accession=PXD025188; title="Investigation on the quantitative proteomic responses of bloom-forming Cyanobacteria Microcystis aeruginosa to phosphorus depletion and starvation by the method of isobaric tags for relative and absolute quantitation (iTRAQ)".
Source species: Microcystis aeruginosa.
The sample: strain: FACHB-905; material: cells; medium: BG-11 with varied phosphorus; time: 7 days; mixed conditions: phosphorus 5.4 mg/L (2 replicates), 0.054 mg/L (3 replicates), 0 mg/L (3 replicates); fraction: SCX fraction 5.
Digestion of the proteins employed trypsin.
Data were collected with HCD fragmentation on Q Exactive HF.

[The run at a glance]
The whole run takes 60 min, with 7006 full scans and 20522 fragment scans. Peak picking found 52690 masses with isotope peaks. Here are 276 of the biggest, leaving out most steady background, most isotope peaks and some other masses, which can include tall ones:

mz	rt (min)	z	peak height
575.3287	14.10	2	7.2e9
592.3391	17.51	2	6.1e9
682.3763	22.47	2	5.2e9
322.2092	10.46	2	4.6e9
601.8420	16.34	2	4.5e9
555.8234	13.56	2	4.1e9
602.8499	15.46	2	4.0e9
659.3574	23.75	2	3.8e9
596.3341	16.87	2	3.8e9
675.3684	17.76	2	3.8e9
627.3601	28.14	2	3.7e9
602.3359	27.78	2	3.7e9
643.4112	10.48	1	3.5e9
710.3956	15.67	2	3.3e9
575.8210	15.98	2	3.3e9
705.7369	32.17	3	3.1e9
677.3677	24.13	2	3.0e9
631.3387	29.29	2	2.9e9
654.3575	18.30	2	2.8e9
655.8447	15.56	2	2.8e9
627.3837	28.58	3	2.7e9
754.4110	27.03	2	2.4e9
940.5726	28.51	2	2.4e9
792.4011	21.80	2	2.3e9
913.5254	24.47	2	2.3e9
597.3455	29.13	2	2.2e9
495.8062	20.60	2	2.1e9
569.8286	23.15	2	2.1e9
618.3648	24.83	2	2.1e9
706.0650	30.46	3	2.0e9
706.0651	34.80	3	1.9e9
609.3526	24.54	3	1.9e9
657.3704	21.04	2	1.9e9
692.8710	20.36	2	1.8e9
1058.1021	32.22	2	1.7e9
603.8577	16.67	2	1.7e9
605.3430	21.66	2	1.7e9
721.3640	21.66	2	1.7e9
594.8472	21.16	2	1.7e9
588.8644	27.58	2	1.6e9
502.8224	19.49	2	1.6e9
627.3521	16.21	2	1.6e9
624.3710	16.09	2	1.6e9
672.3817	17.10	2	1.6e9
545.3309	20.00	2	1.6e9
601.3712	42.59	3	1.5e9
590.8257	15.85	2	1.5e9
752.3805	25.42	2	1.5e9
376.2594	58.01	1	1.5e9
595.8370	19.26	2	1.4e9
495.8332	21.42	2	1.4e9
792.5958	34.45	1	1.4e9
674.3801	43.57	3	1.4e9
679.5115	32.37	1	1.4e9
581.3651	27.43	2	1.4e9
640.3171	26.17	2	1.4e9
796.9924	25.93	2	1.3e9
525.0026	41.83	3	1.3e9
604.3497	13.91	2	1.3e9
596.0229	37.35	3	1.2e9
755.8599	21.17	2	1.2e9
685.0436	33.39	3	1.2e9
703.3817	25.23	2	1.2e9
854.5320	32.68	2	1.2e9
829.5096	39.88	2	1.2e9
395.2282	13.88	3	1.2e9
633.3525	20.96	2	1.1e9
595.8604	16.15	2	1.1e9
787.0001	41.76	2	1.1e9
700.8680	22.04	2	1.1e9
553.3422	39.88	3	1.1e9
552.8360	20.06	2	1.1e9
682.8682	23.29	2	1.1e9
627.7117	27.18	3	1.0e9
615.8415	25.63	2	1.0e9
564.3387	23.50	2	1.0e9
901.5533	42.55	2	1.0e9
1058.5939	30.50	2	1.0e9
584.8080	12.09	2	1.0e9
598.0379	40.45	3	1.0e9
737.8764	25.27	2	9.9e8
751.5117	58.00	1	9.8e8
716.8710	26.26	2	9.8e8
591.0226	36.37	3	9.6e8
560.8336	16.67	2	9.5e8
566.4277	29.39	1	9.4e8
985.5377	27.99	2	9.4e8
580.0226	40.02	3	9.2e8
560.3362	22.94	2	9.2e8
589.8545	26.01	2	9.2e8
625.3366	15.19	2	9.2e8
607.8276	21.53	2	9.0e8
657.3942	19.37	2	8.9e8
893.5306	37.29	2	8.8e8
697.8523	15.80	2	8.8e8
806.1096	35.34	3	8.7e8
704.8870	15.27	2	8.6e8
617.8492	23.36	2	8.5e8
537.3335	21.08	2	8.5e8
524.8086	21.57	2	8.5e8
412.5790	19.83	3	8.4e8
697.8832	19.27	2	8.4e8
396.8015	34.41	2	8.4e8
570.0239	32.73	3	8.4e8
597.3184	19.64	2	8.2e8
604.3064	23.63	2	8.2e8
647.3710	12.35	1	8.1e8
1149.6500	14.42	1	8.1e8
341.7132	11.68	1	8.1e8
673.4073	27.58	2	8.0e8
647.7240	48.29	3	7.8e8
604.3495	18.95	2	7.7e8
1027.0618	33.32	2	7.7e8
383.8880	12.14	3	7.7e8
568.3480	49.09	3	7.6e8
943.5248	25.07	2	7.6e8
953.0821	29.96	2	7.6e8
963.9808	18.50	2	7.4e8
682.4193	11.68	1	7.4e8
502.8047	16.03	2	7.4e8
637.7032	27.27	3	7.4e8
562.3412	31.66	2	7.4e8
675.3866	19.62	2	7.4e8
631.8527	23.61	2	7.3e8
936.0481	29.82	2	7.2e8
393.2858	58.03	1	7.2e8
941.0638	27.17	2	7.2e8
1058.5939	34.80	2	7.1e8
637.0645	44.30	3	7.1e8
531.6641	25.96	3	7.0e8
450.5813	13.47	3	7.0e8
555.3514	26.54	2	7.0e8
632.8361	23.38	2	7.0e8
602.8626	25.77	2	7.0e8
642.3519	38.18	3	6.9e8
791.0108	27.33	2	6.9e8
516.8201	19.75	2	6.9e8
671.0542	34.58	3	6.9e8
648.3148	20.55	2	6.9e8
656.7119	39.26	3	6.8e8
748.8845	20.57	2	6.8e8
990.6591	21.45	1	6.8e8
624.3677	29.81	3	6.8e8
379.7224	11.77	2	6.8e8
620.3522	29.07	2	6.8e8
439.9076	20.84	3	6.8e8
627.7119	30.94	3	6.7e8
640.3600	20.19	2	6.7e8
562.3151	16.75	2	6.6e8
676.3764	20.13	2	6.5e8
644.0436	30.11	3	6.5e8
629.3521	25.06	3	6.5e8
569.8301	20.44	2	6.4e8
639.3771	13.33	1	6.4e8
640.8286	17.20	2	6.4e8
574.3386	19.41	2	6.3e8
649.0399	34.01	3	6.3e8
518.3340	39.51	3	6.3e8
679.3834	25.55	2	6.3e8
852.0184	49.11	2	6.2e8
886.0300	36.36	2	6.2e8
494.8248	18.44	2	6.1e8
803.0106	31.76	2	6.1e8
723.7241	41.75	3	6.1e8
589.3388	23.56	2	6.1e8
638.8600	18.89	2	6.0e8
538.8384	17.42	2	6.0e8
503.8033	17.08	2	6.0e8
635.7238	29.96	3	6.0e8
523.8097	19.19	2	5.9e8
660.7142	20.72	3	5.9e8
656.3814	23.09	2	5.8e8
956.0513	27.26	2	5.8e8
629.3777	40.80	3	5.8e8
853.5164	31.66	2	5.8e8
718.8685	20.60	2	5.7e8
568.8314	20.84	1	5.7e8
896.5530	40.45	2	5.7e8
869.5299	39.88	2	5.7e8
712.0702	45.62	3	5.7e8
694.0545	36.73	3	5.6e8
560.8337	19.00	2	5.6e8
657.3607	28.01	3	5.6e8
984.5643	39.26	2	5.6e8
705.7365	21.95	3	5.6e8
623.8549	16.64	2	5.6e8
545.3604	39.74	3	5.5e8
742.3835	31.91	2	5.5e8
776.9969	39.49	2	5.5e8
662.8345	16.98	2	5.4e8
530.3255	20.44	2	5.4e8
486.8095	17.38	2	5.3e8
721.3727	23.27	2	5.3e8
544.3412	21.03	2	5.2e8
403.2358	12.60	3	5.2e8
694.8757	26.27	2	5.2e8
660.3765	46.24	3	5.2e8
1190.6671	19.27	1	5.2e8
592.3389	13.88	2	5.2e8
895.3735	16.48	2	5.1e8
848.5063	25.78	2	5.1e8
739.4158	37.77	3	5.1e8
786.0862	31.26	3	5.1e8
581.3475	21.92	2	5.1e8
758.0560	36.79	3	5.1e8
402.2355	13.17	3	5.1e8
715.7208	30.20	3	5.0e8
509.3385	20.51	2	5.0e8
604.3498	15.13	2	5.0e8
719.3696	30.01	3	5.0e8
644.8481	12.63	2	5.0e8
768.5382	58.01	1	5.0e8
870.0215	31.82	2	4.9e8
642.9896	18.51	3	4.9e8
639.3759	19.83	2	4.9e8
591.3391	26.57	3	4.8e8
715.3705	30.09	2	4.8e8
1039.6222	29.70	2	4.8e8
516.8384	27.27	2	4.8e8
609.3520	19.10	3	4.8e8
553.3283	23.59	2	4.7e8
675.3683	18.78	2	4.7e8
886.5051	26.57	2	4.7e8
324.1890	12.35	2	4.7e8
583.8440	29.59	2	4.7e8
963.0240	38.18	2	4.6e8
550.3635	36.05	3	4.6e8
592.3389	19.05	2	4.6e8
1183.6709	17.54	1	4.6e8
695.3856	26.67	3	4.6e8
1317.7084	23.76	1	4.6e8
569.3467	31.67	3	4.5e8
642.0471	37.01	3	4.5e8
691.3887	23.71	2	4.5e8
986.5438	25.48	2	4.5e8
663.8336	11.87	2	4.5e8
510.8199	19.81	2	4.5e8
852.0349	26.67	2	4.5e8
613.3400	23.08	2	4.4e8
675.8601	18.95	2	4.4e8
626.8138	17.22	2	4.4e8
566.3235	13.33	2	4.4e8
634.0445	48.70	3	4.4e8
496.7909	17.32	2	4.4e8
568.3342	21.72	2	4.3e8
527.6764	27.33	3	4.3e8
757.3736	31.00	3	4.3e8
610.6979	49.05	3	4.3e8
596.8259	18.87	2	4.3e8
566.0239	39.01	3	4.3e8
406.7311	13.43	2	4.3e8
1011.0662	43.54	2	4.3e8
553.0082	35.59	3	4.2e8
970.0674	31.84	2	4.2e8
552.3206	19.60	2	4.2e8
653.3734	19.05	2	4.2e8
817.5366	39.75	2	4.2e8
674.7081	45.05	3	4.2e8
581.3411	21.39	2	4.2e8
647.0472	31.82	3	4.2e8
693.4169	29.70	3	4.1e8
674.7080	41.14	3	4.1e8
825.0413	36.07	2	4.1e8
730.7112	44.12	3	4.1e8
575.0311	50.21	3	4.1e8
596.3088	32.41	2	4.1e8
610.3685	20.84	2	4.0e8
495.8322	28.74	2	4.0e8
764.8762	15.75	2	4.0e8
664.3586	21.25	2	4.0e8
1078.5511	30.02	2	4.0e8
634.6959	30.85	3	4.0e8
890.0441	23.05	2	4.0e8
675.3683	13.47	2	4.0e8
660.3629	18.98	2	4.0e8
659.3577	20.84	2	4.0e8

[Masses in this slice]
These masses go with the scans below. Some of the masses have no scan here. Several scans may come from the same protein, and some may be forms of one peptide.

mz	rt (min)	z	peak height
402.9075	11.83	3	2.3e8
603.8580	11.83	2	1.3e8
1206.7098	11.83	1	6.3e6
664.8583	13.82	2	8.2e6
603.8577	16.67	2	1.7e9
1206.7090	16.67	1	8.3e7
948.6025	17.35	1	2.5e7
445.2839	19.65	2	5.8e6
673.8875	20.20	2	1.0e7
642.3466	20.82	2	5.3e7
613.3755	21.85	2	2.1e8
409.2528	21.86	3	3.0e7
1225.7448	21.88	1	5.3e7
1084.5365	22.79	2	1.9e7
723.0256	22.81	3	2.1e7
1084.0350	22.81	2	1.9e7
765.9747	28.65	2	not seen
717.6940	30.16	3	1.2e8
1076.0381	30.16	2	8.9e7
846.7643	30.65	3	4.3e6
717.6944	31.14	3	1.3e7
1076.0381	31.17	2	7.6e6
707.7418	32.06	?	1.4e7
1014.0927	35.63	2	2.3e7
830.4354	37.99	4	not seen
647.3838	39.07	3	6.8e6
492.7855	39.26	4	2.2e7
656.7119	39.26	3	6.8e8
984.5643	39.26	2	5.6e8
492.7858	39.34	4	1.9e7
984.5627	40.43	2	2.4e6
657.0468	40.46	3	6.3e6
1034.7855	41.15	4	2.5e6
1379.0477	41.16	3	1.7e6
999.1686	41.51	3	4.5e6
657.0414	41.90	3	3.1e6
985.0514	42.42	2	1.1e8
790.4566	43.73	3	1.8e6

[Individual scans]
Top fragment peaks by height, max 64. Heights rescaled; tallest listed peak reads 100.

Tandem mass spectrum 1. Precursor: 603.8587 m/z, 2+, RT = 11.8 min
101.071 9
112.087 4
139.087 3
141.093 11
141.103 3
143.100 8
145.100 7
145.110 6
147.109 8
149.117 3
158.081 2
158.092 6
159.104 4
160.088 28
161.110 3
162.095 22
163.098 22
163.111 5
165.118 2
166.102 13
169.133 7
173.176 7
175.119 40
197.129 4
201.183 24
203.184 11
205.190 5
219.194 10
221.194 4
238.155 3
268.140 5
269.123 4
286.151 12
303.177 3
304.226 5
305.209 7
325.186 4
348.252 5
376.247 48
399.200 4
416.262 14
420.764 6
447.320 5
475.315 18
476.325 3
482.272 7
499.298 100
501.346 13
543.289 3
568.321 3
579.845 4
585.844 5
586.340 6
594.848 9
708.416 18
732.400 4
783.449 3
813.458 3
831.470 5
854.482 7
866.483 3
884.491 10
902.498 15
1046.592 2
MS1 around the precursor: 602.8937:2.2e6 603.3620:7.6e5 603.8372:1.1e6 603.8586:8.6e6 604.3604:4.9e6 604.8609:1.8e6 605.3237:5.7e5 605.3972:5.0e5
Matches:
#1 [iTRAQ8plex]-AVQSTLQR (probable)
Source protein: ATP synthase subunit beta (atpD, B0JFM7)
Explained peaks:
mz,ion
175.119,y1
303.177,y2
416.262,y3
732.400,y6
831.470,y7
376.247,b1
475.315,b2
158.092,y1-NH3
286.151,y2-NH3
499.298,y4-H2O
813.458,y7-H2O
348.252,a1
447.320,a2
594.848,p-H2O++
101.071,imm(Q)
112.087,imm(R-NH3)

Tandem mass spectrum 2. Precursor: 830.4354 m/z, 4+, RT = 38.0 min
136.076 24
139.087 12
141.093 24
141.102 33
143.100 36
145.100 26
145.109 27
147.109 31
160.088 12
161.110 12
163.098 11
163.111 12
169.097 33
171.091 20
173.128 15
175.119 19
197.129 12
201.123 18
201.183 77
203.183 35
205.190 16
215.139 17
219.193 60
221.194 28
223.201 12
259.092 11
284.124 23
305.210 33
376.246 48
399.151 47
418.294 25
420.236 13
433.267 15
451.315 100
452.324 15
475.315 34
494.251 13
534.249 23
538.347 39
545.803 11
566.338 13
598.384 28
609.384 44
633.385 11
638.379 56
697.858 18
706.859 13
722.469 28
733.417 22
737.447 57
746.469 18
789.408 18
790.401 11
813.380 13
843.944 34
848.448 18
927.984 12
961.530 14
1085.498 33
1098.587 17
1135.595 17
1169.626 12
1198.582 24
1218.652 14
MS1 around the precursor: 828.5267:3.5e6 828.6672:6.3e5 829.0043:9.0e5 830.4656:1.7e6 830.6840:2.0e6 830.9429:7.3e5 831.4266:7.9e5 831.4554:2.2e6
Matches:
#1 [iTRAQ8plex]-AVYVPADDLTDPAPATTFAHLDGTTVLSR (probable)
Source protein: ATP synthase subunit beta (atpD, B0JFM7)
Explained peaks:
mz,ion
175.119,y1
733.417,y7
848.448,y8
961.530,y9
1098.587,y10
1169.626,y11
843.944,y16++
927.984,y18++
376.246,b1
475.315,b2
638.379,b3
737.447,b4
1135.595,b8
1198.582,y23-H2O++
284.124,int. PAD
399.151,int. PADD
136.076,imm(Y)
305.210,whole tag

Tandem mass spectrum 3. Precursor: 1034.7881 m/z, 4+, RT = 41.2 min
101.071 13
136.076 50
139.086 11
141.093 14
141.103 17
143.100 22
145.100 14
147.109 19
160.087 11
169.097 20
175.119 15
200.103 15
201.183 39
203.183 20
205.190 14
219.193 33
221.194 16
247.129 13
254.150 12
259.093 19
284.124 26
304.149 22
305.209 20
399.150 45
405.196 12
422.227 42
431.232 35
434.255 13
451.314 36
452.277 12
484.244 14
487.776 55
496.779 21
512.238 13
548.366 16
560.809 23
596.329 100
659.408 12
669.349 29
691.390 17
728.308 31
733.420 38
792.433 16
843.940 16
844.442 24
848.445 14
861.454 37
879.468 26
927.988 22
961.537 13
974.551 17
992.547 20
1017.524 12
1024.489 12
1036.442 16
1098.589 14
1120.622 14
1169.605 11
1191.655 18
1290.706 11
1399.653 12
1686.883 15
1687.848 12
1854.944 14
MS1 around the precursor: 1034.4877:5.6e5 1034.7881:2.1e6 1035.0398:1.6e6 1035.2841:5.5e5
Matches:
#1 [iTRAQ8plex]-EGSITSIQAVYVPADDLTDPAPATTFAHLDGTTVLSR at M+2 (probable)
Source protein: ATP synthase subunit beta (atpD, B0JFM7)
Explained peaks:
mz,ion
175.119,y1
733.420,y7
848.445,y8
961.537,y9
1098.589,y10
1169.605,y11
1686.883,y16
843.940,y16++
1854.944,y18
927.988,y18++
434.255,b1
691.390,b4
792.433,b5
879.468,b6
992.547,b7
1120.622,b8
1191.655,b9
1290.706,b10
861.454,b6-H2O
974.551,b7-H2O
284.124,int. PAD
399.150,int. PADD
512.238,int. PADDL
101.071,imm(Q)
136.076,imm(Y)
305.209,whole tag
844.442,y16++ iso1

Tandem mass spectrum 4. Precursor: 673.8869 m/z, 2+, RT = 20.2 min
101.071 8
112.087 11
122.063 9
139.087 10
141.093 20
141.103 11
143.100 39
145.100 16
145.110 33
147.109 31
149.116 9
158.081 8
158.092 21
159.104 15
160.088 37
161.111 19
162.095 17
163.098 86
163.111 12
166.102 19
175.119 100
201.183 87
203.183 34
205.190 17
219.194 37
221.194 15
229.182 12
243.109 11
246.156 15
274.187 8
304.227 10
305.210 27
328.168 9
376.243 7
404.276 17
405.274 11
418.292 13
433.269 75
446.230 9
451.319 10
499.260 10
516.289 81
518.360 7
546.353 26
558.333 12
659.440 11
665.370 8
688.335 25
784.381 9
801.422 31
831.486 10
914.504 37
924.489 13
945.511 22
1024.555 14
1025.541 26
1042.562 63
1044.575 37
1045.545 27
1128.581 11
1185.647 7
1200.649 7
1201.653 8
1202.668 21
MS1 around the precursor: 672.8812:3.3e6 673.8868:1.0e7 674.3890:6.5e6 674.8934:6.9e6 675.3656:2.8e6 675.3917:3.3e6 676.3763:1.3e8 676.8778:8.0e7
Matches:
#1 [iTRAQ8plex]-QLLGDNQVR (secure)
Source protein: ATP synthase subunit beta (atpD, B0JFM7)
Explained peaks:
mz,ion
175.119,y1
274.187,y2
516.289,y4
688.335,y6
801.422,y7
914.504,y8
433.269,b1
546.353,b2
659.440,b3
831.486,b5
158.092,y1-NH3
499.260,y4-NH3
405.274,a1
518.360,a2
665.370,p-NH3++
101.071,imm(Q)
112.087,imm(R-NH3)

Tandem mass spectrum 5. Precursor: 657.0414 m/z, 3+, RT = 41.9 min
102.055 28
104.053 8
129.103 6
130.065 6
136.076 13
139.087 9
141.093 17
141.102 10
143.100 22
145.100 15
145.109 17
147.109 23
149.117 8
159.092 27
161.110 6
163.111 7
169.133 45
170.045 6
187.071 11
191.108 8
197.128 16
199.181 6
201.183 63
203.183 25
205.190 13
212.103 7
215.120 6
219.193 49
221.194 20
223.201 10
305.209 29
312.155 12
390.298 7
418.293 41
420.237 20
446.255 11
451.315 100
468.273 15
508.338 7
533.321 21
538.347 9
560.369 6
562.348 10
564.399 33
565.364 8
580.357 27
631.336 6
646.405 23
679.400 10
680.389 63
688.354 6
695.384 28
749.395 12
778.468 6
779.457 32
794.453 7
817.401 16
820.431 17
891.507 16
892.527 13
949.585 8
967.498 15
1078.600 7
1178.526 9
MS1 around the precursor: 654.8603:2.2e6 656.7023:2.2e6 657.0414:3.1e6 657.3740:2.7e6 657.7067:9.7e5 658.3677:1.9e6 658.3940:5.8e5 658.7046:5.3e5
Matches:
#1 [iTRAQ8plex]-IFN[Deamidated]VLGEPVDEK[iTRAQ8plex] (secure)
Source protein: ATP synthase subunit beta (atpD, B0JFM7)
Explained peaks:
mz,ion
451.315,y1
580.357,y2
695.384,y3
794.453,y4
891.507,y5
446.255,y5++
418.293,b1
565.364,b2
680.389,b3
779.457,b4
1078.600,b7
562.348,y2-H2O
390.298,a1
312.155,int. PVD
102.055,imm(E)
305.209,whole tag

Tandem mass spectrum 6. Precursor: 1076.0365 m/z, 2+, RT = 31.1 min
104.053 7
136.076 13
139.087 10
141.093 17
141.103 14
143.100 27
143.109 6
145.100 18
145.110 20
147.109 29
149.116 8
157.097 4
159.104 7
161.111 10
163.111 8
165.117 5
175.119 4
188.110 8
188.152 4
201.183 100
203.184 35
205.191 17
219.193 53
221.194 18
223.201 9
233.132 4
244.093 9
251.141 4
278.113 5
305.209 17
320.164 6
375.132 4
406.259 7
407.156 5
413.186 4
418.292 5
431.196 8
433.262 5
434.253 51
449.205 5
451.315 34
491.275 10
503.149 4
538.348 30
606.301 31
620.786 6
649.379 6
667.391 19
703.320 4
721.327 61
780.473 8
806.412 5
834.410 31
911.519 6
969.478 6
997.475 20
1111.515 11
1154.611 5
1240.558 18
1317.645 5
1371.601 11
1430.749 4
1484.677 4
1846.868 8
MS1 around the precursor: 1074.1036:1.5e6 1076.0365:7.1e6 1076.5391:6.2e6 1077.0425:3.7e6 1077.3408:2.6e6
Matches:
#1 [iTRAQ8plex]-EGN[Deamidated]DLYNEMIESK[iTRAQ8plex] (secure)
Source protein: ATP synthase subunit beta (atpD, B0JFM7)
Explained peaks:
mz,ion
451.315,y1
538.348,y2
667.391,y3
780.473,y4
911.519,y5
1430.749,y9
434.253,b1
491.275,b2
606.301,b3
721.327,b4
834.410,b5
997.475,b6
1111.515,b7
1240.558,b8
1371.601,b9
1484.677,b10
649.379,y3-H2O
703.320,b4-H2O
406.259,a1
806.412,a5
969.478,a6
244.093,int. NE
278.113,int. YN
375.132,int. NEM
407.156,int. YNE
104.053,imm(M)
136.076,imm(Y)
305.209,whole tag

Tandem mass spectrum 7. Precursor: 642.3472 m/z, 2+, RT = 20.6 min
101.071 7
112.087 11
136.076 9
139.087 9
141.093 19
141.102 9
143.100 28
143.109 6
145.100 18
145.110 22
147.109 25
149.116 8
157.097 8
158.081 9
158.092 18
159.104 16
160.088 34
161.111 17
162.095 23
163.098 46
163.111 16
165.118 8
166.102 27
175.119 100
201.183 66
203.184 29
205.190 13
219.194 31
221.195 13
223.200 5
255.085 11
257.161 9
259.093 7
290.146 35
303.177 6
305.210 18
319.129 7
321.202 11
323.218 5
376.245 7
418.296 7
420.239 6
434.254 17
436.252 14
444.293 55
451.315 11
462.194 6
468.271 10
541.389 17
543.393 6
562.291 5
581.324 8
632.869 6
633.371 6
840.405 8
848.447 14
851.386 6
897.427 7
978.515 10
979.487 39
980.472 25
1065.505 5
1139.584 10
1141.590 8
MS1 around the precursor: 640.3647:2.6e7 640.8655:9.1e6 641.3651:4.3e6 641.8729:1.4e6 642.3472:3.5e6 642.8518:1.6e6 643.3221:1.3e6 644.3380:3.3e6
Matches:
#1 [iTRAQ8plex]-MSTTDGLVR (secure)
Source protein: ATP synthase subunit beta (atpD, B0JFM7)
Explained peaks:
mz,ion
175.119,y1
444.293,y4
848.447,y8
436.252,b1
840.405,b5
897.427,b6
158.092,y1-NH3
257.161,y2-NH3
112.087,imm(R-NH3)
305.210,whole tag

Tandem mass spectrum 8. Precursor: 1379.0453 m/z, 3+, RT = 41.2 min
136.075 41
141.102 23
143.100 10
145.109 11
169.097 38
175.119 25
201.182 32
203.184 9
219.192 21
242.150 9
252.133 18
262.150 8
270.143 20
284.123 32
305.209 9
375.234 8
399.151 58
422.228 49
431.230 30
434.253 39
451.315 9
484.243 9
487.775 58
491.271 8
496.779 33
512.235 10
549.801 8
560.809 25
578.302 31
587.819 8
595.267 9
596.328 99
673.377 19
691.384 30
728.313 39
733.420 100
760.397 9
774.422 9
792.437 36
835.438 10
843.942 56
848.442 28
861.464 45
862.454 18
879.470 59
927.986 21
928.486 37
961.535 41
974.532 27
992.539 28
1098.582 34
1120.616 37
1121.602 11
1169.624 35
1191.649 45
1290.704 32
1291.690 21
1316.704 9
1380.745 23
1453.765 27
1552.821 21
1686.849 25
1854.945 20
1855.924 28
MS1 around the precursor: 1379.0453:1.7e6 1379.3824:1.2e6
Matches:
#1 [iTRAQ8plex]-EGSITSIQAVYVPADDLTDPAPATTFAHLDGTTVLSR at M+1 (secure)
Source protein: ATP synthase subunit beta (atpD, B0JFM7)
Explained peaks:
mz,ion
175.119,y1
262.150,y2
375.234,y3
733.420,y7
848.442,y8
961.535,y9
1098.582,y10
549.801,y10++
1169.624,y11
1316.704,y12
1686.849,y16
843.942,y16++
1854.945,y18
927.986,y18++
434.253,b1
491.271,b2
578.302,b3
691.384,b4
792.437,b5
879.470,b6
992.539,b7
1120.616,b8
1191.649,b9
1290.704,b10
1453.765,b11
835.438,y16-NH3++
673.377,b4-H2O
774.422,b5-H2O
861.464,b6-H2O
974.532,b7-H2O
141.102,int. PA-CO
169.097,int. PA
242.150,int. IQ
252.133,int. PAT-H2O
270.143,int. PAT
284.123,int. PAD
399.151,int. PADD
431.230,int. YVPA
512.235,int. PADDL
136.075,imm(Y)
305.209,whole tag
928.486,y18++ iso1

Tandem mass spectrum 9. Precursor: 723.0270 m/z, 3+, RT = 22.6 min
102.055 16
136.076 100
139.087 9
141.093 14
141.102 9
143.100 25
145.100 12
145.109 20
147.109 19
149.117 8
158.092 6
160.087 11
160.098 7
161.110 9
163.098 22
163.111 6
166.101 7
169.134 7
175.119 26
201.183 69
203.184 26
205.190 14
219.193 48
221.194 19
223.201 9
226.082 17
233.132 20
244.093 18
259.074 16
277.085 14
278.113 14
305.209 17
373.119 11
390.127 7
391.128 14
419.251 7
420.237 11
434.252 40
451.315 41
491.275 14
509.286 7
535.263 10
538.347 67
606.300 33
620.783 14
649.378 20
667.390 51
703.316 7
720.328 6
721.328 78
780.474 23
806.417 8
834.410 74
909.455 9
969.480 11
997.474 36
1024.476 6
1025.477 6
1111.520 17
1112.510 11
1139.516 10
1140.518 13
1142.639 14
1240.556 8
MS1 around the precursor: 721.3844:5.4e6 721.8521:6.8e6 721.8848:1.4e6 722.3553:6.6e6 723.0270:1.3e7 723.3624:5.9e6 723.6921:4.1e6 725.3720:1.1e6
Against scan 6, the neutral mass is about 16.00 Da heavier. Recurring here: that scan's b5, b6, b7, b8, y1, y2, y3 and y4.
Matches:
#1 [iTRAQ8plex]-EGN[Deamidated]DLYNEM[Oxidation]IESK[iTRAQ8plex] (secure)
Source protein: ATP synthase subunit beta (atpD, B0JFM7)
Explained peaks:
mz,ion
451.315,y1
538.347,y2
667.390,y3
780.474,y4
434.252,b1
491.275,b2
606.300,b3
721.328,b4
834.410,b5
997.474,b6
1111.520,b7
1240.556,b8
649.378,y3-H2O
703.316,b4-H2O
806.417,a5
969.480,a6
226.082,int. NE-H2O
244.093,int. NE
259.074,int. EM[Oxidation]-H2O
277.085,int. EM[Oxidation]
278.113,int. YN
373.119,int. NEM[Oxidation]-H2O
391.128,int. NEM[Oxidation]
102.055,imm(E)
136.076,imm(Y)
305.209,whole tag

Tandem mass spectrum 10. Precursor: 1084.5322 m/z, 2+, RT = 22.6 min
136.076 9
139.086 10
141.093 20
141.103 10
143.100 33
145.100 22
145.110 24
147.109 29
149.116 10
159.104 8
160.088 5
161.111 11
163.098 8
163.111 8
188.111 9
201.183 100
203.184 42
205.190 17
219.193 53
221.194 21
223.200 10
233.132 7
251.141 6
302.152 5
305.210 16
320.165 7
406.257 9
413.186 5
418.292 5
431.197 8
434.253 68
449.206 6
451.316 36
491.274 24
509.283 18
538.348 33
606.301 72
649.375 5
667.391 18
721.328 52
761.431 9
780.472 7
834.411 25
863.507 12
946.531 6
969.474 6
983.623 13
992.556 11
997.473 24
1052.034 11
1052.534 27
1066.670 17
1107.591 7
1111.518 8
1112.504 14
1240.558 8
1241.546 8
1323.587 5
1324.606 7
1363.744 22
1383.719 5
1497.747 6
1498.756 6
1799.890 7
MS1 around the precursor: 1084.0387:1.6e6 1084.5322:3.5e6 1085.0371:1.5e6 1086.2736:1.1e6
Matches:
#1 [iTRAQ8plex]-EGN[Deamidated]DLYNEM[Oxidation]IESK[iTRAQ8plex] at M+1 (favoured)
#2 [iTRAQ8plex]-EGN[Deamidated]DLYN[Deamidated]EM[Oxidation]IESK[iTRAQ8plex] (outside chance)
Source protein: ATP synthase subunit beta (atpD, B0JFM7)
Explained peaks under the best match:
mz,ion
451.316,y1
538.348,y2
667.391,y3
780.472,y4
434.253,b1
491.274,b2
606.301,b3
721.328,b4
834.411,b5
997.473,b6
1111.518,b7
1240.558,b8
649.375,y3-H2O
863.507,y5-CH4SO
992.556,y6-CH4SO
1323.587,b9-CH4SO
406.257,a1
969.474,a6
1052.034,p-CH4SO++
136.076,imm(Y)
305.210,whole tag
1052.534,p-CH4SO++ iso1

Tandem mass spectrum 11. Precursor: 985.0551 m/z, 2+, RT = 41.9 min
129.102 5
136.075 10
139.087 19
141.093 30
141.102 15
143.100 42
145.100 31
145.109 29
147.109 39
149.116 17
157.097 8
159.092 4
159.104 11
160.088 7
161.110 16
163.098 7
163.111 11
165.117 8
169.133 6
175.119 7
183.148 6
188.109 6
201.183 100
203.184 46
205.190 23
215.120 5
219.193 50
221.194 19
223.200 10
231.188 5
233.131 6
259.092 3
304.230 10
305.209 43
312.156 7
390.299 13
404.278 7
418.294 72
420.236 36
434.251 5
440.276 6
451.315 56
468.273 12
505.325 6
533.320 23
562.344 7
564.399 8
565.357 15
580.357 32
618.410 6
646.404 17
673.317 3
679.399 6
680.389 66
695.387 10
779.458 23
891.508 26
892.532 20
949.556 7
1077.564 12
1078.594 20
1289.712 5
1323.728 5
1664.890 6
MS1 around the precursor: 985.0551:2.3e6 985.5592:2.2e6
Same neutral mass as scan 5, at another charge and at about the same time. Recurring here: that scan's b2, b3, b4, b7, y1, y2, y3 and y5.
Matches:
#1 [iTRAQ8plex]-IFN[Deamidated]VLGEPVDEK[iTRAQ8plex] (secure)
Source protein: ATP synthase subunit beta (atpD, B0JFM7)
Explained peaks:
mz,ion
451.315,y1
580.357,y2
695.387,y3
891.508,y5
1077.564,y7
1289.712,y9
418.294,b1
565.357,b2
680.389,b3
779.458,b4
892.532,b5
949.556,b6
1078.594,b7
562.344,y2-H2O
390.299,a1
312.156,int. PVD
305.209,whole tag

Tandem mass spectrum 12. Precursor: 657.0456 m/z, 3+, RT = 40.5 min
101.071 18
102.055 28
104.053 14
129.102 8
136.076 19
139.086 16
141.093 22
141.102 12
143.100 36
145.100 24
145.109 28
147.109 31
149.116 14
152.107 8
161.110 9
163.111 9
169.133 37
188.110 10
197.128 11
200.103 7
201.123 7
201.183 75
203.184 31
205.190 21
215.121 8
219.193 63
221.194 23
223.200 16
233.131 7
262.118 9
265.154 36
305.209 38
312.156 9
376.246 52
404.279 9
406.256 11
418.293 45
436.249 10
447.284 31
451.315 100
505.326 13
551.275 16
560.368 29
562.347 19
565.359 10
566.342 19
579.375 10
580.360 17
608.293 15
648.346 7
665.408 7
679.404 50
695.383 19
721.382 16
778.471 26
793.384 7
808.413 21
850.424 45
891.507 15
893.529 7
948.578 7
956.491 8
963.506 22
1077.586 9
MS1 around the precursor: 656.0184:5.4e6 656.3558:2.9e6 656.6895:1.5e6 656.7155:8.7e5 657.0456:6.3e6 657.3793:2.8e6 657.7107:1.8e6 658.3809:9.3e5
Matches:
#1 [iTRAQ8plex]-IFNVLGEPVDEK[iTRAQ8plex] at M+1 (secure)
Source protein: ATP synthase subunit beta (atpD, B0JFM7)
Explained peaks:
mz,ion
451.315,y1
580.360,y2
695.383,y3
891.507,y5
418.293,b1
565.359,b2
679.404,b3
778.471,b4
948.578,b6
562.347,y2-H2O
312.156,int. PVD
102.055,imm(E)
305.209,whole tag

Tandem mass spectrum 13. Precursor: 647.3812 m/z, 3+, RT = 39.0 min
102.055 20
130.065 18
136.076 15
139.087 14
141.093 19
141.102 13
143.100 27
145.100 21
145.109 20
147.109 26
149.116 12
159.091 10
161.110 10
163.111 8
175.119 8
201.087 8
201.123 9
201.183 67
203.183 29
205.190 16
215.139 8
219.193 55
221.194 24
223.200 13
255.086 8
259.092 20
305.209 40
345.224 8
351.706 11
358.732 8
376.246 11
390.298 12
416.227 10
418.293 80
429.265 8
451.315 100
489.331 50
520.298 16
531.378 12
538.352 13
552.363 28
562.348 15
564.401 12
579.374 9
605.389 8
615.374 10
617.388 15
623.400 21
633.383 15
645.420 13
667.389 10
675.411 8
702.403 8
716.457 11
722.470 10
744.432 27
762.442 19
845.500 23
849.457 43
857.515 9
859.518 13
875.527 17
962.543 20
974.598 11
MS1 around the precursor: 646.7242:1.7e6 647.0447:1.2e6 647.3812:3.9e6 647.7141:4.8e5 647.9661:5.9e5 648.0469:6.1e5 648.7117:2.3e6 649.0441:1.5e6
Matches:
#1 [iTRAQ8plex]-TNLSELVADLQK[iTRAQ8plex] at M+1 (secure)
Source protein: NAD/GMP synthase domain-containing protein (MAE_02020, B0JM07)
Explained peaks:
mz,ion
451.315,y1
579.374,y2
520.298,b2
633.383,b3
849.457,b5
962.543,b6
562.348,y2-NH3
615.374,b3-H2O
702.403,b4-H2O
605.389,a3
102.055,imm(E)
305.209,whole tag

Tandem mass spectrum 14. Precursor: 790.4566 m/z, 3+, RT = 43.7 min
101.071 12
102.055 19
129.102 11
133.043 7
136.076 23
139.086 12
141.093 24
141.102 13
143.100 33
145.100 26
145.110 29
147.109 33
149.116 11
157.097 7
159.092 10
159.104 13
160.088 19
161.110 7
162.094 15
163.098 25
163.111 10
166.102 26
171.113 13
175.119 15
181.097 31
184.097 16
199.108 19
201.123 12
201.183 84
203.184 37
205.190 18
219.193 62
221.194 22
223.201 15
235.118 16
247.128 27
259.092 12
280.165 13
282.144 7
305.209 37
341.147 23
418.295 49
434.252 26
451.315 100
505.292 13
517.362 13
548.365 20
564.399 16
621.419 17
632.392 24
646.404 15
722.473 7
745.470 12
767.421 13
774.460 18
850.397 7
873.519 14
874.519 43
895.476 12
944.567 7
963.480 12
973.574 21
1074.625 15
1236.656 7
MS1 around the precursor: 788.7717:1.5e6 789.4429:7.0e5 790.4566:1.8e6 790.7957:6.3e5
Matches:
#1 [iTRAQ8plex]-LVDLEVTPTVFETGIK[iTRAQ8plex] (probable)
Source protein: ATP synthase subunit beta (atpD, B0JFM7)
Explained peaks:
mz,ion
451.315,y1
564.399,y2
621.419,y3
722.473,y4
418.295,b1
517.362,b2
632.392,b3
745.470,b4
874.519,b5
973.574,b6
1074.625,b7
102.055,imm(E)
305.209,whole tag

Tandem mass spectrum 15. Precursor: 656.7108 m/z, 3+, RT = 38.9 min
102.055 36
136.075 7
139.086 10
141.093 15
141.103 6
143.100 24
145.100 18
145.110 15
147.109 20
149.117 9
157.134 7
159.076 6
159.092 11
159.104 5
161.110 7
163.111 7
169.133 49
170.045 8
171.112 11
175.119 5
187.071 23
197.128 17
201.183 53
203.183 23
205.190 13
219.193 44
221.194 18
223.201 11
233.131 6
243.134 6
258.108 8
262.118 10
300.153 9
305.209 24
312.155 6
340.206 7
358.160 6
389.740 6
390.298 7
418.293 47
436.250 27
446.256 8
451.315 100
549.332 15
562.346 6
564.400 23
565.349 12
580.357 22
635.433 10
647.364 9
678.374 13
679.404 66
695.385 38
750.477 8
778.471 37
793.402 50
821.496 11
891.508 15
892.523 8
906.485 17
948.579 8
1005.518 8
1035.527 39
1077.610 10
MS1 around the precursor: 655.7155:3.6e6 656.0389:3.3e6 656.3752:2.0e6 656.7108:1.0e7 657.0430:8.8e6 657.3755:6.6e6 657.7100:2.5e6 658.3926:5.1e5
Relative to scan 11, this peptide measures about 0.99 Da lighter. The peaks in common include scan 11's b1, y1, y2, y3 and y5. Shifted by that mass: that scan's b3 to 679.404, b4 to 778.471, b6 to 948.579, b7 to 1077.610.
Matches:
#1 [iTRAQ8plex]-IFNVLGEPVDEK[iTRAQ8plex] (secure)
Source protein: ATP synthase subunit beta (atpD, B0JFM7)
Explained peaks:
mz,ion
451.315,y1
580.357,y2
695.385,y3
891.508,y5
446.256,y5++
418.293,b1
679.404,b3
778.471,b4
948.579,b6
1077.610,b7
562.346,y2-H2O
390.298,a1
750.477,a4
300.153,int. LGE
312.155,int. PVD
102.055,imm(E)
305.209,whole tag

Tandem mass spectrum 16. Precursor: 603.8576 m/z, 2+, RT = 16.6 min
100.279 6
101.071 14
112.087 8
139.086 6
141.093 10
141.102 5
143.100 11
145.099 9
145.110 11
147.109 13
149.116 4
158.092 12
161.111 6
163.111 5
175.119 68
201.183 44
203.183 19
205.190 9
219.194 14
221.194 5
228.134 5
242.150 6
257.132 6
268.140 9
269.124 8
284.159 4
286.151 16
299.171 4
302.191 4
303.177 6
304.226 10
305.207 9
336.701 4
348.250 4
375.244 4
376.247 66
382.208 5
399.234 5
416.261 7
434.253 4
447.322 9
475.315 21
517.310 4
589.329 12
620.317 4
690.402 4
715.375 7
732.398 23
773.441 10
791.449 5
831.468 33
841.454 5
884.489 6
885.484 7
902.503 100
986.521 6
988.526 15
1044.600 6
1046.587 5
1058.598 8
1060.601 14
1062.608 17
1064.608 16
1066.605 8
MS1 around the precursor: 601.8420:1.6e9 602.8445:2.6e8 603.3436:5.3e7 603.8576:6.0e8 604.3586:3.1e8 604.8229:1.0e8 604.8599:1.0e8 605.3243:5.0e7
Same precursor as scan 1, but 5 min later. Shared peaks include scan 1's b1, b2, y1, y2, y3, y6 and y7.
Matches:
#1 [iTRAQ8plex]-AVQSTLQR (secure)
Source protein: ATP synthase subunit beta (atpD, B0JFM7)
Explained peaks:
mz,ion
175.119,y1
303.177,y2
416.261,y3
517.310,y4
732.398,y6
831.468,y7
376.247,b1
475.315,b2
690.402,b4
791.449,b5
158.092,y1-NH3
286.151,y2-NH3
399.234,y3-NH3
715.375,y6-NH3
773.441,b5-H2O
348.250,a1
447.322,a2
101.071,imm(Q)
112.087,imm(R-NH3)

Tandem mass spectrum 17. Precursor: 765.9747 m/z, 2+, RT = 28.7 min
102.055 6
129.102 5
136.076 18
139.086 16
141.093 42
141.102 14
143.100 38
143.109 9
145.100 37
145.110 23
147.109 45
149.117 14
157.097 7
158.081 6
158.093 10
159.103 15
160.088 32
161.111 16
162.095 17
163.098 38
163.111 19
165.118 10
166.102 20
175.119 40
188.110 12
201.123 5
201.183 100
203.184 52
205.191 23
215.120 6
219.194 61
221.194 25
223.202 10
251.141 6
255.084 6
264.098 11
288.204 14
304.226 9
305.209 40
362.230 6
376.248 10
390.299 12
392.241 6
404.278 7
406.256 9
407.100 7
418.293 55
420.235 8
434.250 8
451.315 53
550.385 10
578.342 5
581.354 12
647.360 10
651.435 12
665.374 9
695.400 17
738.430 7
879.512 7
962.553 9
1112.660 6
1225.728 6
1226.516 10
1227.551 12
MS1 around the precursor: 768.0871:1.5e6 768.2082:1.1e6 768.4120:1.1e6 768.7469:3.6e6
Matches:
#1 [iTRAQ8plex]-IYNALTVK[iTRAQ8plex] at M+1 (secure)
Source protein: ATP synthase subunit beta (atpD, B0JFM7)
Explained peaks:
mz,ion
451.315,y1
550.385,y2
651.435,y3
1112.660,y7
418.293,b1
581.354,b2
695.400,b3
879.512,b5
962.553,b6-H2O
390.299,a1
136.076,imm(Y)
305.209,whole tag

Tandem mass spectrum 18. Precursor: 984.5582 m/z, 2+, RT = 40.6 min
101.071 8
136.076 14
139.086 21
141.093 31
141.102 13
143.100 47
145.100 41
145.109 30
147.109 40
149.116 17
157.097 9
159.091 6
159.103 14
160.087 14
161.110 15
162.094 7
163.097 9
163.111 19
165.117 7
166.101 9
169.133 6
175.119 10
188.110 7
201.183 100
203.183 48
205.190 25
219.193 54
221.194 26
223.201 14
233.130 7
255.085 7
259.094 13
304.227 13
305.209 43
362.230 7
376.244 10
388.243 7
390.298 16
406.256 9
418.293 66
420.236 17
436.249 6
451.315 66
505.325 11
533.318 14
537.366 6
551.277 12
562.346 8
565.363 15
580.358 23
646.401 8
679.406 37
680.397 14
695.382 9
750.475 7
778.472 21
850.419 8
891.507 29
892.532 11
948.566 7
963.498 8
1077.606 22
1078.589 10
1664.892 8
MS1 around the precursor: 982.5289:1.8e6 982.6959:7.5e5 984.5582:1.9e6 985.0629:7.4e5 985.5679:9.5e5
Same neutral mass as scan 15, in a different charge state, but 2 min later. Shared peaks include scan 15's b3, b4, b6, b7, y1, y2, y3 and y5.
Matches:
#1 [iTRAQ8plex]-IFNVLGEPVDEK[iTRAQ8plex] (probable)
Source protein: ATP synthase subunit beta (atpD, B0JFM7)
Explained peaks:
mz,ion
451.315,y1
580.358,y2
695.382,y3
891.507,y5
418.293,b1
565.363,b2
679.406,b3
778.472,b4
948.566,b6
1077.606,b7
562.346,y2-H2O
390.298,a1
537.366,a2
750.475,a4
305.209,whole tag

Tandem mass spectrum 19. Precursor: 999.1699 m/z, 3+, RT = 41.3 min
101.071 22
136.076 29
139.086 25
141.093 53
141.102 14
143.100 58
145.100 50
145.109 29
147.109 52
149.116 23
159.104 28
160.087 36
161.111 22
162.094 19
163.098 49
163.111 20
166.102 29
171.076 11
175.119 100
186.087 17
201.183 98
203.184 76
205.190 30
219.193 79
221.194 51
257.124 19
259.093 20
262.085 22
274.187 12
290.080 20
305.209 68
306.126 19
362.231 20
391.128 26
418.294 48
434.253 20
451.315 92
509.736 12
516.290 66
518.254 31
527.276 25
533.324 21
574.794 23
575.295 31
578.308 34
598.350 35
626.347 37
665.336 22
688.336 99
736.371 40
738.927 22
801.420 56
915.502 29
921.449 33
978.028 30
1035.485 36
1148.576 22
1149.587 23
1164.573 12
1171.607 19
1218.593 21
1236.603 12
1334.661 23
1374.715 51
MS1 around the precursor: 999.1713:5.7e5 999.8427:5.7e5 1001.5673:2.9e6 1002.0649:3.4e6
Matches:
#1 [iTRAQ8plex]-GTN[Deamidated]SAGQNLSVTC[Carbamidomethyl]EVQQLLGDNQVR at M+2 (favoured)
Source protein: ATP synthase subunit beta (atpD, B0JFM7), if the peptide is right
Explained peaks:
mz,ion
175.119,y1
274.187,y2
516.290,y4
688.336,y6
801.420,y7
362.231,b1
578.308,b3
665.336,b4
736.371,b5
921.449,b7
1035.485,b8
1148.576,b9
1334.661,b11
626.347,y11-H2O++
1218.593,b10-NH3
257.124,int. AGQ
391.128,int. TC[Carbamidomethyl]E
101.071,imm(Q)
305.209,whole tag
1149.587,b9 iso1

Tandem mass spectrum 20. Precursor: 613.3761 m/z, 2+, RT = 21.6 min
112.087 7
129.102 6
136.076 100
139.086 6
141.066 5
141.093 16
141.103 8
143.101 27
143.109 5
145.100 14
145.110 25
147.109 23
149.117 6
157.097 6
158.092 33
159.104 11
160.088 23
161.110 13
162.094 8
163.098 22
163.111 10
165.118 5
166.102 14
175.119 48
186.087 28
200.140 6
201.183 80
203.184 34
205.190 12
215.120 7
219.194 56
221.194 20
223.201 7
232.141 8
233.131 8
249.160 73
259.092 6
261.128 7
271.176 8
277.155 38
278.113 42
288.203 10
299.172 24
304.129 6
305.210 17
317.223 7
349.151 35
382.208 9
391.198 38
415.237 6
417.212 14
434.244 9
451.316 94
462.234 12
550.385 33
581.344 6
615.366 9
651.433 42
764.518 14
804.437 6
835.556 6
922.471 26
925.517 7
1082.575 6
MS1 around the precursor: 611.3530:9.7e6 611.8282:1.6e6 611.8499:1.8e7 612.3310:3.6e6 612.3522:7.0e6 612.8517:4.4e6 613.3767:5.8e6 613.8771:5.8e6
Matches:
#1 IYNALTVK[iTRAQ8plex] (secure)
Source protein: ATP synthase subunit beta (atpD, B0JFM7)
Explained peaks:
mz,ion
451.316,y1
550.385,y2
651.433,y3
764.518,y4
835.556,y5
277.155,b2
391.198,b3
462.234,b4
249.160,a2
299.172,int. NAL
349.151,int. YNA
136.076,imm(Y)
305.210,whole tag

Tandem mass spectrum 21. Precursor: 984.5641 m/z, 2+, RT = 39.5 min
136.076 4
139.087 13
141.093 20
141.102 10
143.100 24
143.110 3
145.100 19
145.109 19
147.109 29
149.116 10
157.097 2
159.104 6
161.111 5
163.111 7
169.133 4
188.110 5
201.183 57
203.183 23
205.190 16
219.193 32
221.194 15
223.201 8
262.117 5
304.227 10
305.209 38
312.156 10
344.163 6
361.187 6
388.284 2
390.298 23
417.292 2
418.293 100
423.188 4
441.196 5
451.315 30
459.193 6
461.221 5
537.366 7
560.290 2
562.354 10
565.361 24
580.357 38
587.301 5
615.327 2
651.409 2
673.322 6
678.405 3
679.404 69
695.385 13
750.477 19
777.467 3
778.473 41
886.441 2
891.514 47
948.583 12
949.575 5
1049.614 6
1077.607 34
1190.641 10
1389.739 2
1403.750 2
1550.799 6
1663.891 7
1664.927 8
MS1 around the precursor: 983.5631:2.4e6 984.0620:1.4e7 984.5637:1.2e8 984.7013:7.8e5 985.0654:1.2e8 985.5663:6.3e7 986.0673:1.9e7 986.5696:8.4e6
Same neutral mass as scan 15, in a different charge state. Recurring here: that scan's b3, b4, b6, b7, y1, y2, y3 and y5.
Matches:
#1 [iTRAQ8plex]-IFNVLGEPVDEK[iTRAQ8plex] (secure)
Source protein: ATP synthase subunit beta (atpD, B0JFM7)
Explained peaks:
mz,ion
451.315,y1
580.357,y2
695.385,y3
891.514,y5
1190.641,y8
1403.750,y10
1550.799,y11
418.293,b1
565.361,b2
679.404,b3
778.473,b4
948.583,b6
1077.607,b7
562.354,y2-H2O
390.298,a1
537.366,a2
651.409,a3
750.477,a4
262.117,int. FN
361.187,int. FNV
441.196,int. EPVD
305.209,whole tag

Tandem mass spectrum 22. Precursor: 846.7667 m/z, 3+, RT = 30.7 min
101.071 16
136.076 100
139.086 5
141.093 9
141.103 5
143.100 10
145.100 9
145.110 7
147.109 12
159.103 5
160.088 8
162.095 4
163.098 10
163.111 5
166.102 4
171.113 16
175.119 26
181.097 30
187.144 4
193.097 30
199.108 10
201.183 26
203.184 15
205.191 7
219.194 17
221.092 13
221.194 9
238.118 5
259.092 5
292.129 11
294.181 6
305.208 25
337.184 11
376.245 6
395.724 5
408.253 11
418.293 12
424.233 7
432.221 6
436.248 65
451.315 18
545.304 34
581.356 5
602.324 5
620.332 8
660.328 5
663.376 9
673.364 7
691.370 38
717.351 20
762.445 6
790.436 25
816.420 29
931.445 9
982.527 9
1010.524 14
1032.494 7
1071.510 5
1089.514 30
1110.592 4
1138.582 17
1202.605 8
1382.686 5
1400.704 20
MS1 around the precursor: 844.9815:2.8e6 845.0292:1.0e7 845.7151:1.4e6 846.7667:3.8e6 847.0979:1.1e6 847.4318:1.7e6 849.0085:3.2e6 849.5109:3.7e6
Matches:
#1 [iTRAQ8plex]-MPSAVGYQPTLGTDVGDLQER (secure)
Source protein: ATP synthase subunit beta (atpD, B0JFM7)
Explained peaks:
mz,ion
175.119,y1
432.221,y3
545.304,y4
660.328,y5
717.351,y6
816.420,y7
931.445,y8
1032.494,y9
1089.514,y10
1202.605,y11
1400.704,y13
436.248,b1
620.332,b3
691.370,b4
790.436,b5
1010.524,b7
1138.582,b8
1071.510,y10-H2O
1382.686,y13-H2O
602.324,b3-H2O
673.364,b4-H2O
408.253,a1
663.376,a4
762.445,a5
982.527,a7
1110.592,a8
171.113,int. AV
181.097,int. PT-H2O
193.097,int. GY-CO
199.108,int. PT
221.092,int. GY
292.129,int. YQ
101.071,imm(Q)
136.076,imm(Y)

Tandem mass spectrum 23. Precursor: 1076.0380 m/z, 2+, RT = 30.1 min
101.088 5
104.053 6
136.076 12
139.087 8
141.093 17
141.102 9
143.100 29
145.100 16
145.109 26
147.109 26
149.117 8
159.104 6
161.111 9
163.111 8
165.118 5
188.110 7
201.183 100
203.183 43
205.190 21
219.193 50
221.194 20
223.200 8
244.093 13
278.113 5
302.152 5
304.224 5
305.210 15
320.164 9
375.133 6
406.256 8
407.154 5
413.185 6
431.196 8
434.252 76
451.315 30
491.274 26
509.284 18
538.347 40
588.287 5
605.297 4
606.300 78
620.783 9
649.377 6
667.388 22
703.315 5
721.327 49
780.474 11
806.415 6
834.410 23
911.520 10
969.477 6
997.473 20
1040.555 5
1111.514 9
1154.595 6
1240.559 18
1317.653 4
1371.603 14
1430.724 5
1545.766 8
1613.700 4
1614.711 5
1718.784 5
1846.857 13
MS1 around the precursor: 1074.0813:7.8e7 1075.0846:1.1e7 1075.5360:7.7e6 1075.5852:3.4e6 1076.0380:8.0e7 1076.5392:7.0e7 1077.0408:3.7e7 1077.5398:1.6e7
The same precursor as scan 6. Recurring here: that scan's b7, b8, b9, y1, y2, y3, y4 and y5.
Matches:
#1 [iTRAQ8plex]-EGN[Deamidated]DLYNEMIESK[iTRAQ8plex] (secure)
Source protein: ATP synthase subunit beta (atpD, B0JFM7)
Explained peaks:
mz,ion
451.315,y1
538.347,y2
667.388,y3
780.474,y4
911.520,y5
1040.555,y6
1154.595,y7
1317.653,y8
1545.766,y10
434.252,b1
491.274,b2
606.300,b3
721.327,b4
834.410,b5
997.473,b6
1111.514,b7
1240.559,b8
1371.603,b9
649.377,y3-H2O
588.287,b3-H2O
703.315,b4-H2O
406.256,a1
806.415,a5
969.477,a6
244.093,int. NE
278.113,int. YN
375.133,int. NEM
407.154,int. YNE
104.053,imm(M)
136.076,imm(Y)
305.210,whole tag

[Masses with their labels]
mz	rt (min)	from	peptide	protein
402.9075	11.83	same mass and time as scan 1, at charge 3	[iTRAQ8plex]-AVQSTLQR	atpD
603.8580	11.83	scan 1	[iTRAQ8plex]-AVQSTLQR	atpD
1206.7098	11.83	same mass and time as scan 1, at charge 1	[iTRAQ8plex]-AVQSTLQR	atpD
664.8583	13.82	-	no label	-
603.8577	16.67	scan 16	[iTRAQ8plex]-AVQSTLQR	atpD
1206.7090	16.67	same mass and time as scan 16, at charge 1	[iTRAQ8plex]-AVQSTLQR	atpD
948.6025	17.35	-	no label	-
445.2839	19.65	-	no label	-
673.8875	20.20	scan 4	[iTRAQ8plex]-QLLGDNQVR	atpD
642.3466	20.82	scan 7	[iTRAQ8plex]-MSTTDGLVR	atpD
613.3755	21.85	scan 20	IYNALTVK[iTRAQ8plex]	atpD
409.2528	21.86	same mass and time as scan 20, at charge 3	IYNALTVK[iTRAQ8plex]	atpD
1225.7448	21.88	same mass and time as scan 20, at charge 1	IYNALTVK[iTRAQ8plex]	atpD
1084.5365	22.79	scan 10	[iTRAQ8plex]-EGN[Deamidated]DLYNEM[Oxidation]IESK[iTRAQ8plex] at M+1 (uncertain)	atpD
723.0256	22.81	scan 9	[iTRAQ8plex]-EGN[Deamidated]DLYNEM[Oxidation]IESK[iTRAQ8plex]	atpD
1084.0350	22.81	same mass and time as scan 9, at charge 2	[iTRAQ8plex]-EGN[Deamidated]DLYNEM[Oxidation]IESK[iTRAQ8plex]	atpD
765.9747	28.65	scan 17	[iTRAQ8plex]-IYNALTVK[iTRAQ8plex] at M+1	atpD
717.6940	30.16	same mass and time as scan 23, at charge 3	[iTRAQ8plex]-EGN[Deamidated]DLYNEMIESK[iTRAQ8plex]	atpD
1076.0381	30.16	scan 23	[iTRAQ8plex]-EGN[Deamidated]DLYNEMIESK[iTRAQ8plex]	atpD
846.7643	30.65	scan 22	[iTRAQ8plex]-MPSAVGYQPTLGTDVGDLQER	atpD
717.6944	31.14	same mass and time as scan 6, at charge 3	[iTRAQ8plex]-EGN[Deamidated]DLYNEMIESK[iTRAQ8plex]	atpD
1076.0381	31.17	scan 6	[iTRAQ8plex]-EGN[Deamidated]DLYNEMIESK[iTRAQ8plex]	atpD
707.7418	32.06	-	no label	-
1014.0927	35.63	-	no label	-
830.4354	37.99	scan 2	[iTRAQ8plex]-AVYVPADDLTDPAPATTFAHLDGTTVLSR	atpD
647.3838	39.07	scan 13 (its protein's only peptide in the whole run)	[iTRAQ8plex]-TNLSELVADLQK[iTRAQ8plex] at M+1	NAD/GMP synthase domain-containing protein (B0JM07) (rests on one peptide)
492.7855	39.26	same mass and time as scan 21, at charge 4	[iTRAQ8plex]-IFNVLGEPVDEK[iTRAQ8plex]	atpD
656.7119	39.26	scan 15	[iTRAQ8plex]-IFNVLGEPVDEK[iTRAQ8plex]	atpD
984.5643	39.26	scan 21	[iTRAQ8plex]-IFNVLGEPVDEK[iTRAQ8plex]	atpD
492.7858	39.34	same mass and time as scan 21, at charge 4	[iTRAQ8plex]-IFNVLGEPVDEK[iTRAQ8plex]	atpD
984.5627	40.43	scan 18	[iTRAQ8plex]-IFNVLGEPVDEK[iTRAQ8plex]	atpD
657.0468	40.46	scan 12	[iTRAQ8plex]-IFNVLGEPVDEK[iTRAQ8plex] at M+1	atpD
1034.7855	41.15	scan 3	[iTRAQ8plex]-EGSITSIQAVYVPADDLTDPAPATTFAHLDGTTVLSR at M+2	atpD
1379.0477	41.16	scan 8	[iTRAQ8plex]-EGSITSIQAVYVPADDLTDPAPATTFAHLDGTTVLSR at M+1	atpD
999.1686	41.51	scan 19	[iTRAQ8plex]-GTN[Deamidated]SAGQNLSVTC[Carbamidomethyl]EVQQLLGDNQVR at M+2 (uncertain)	atpD, if the peptide is right
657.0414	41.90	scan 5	[iTRAQ8plex]-IFN[Deamidated]VLGEPVDEK[iTRAQ8plex]	atpD
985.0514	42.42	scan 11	[iTRAQ8plex]-IFN[Deamidated]VLGEPVDEK[iTRAQ8plex]	atpD
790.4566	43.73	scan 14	[iTRAQ8plex]-LVDLEVTPTVFETGIK[iTRAQ8plex]	atpD

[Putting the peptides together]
- Scans 1, 2, 3, 4, 5, 6, 7, 8, 9, 10, 11, 12, 14, 15, 16, 17, 18, 20, 21, 22 and 23: 10 peptides of ATP synthase subunit beta (atpD, B0JFM7). These scans cover residues 32-39, 56-64, 68-76, 99-110, 128-143, 197-209, 281-301, 307-343 and 379-386 of its 482 residues. Scan 19 may belong here too.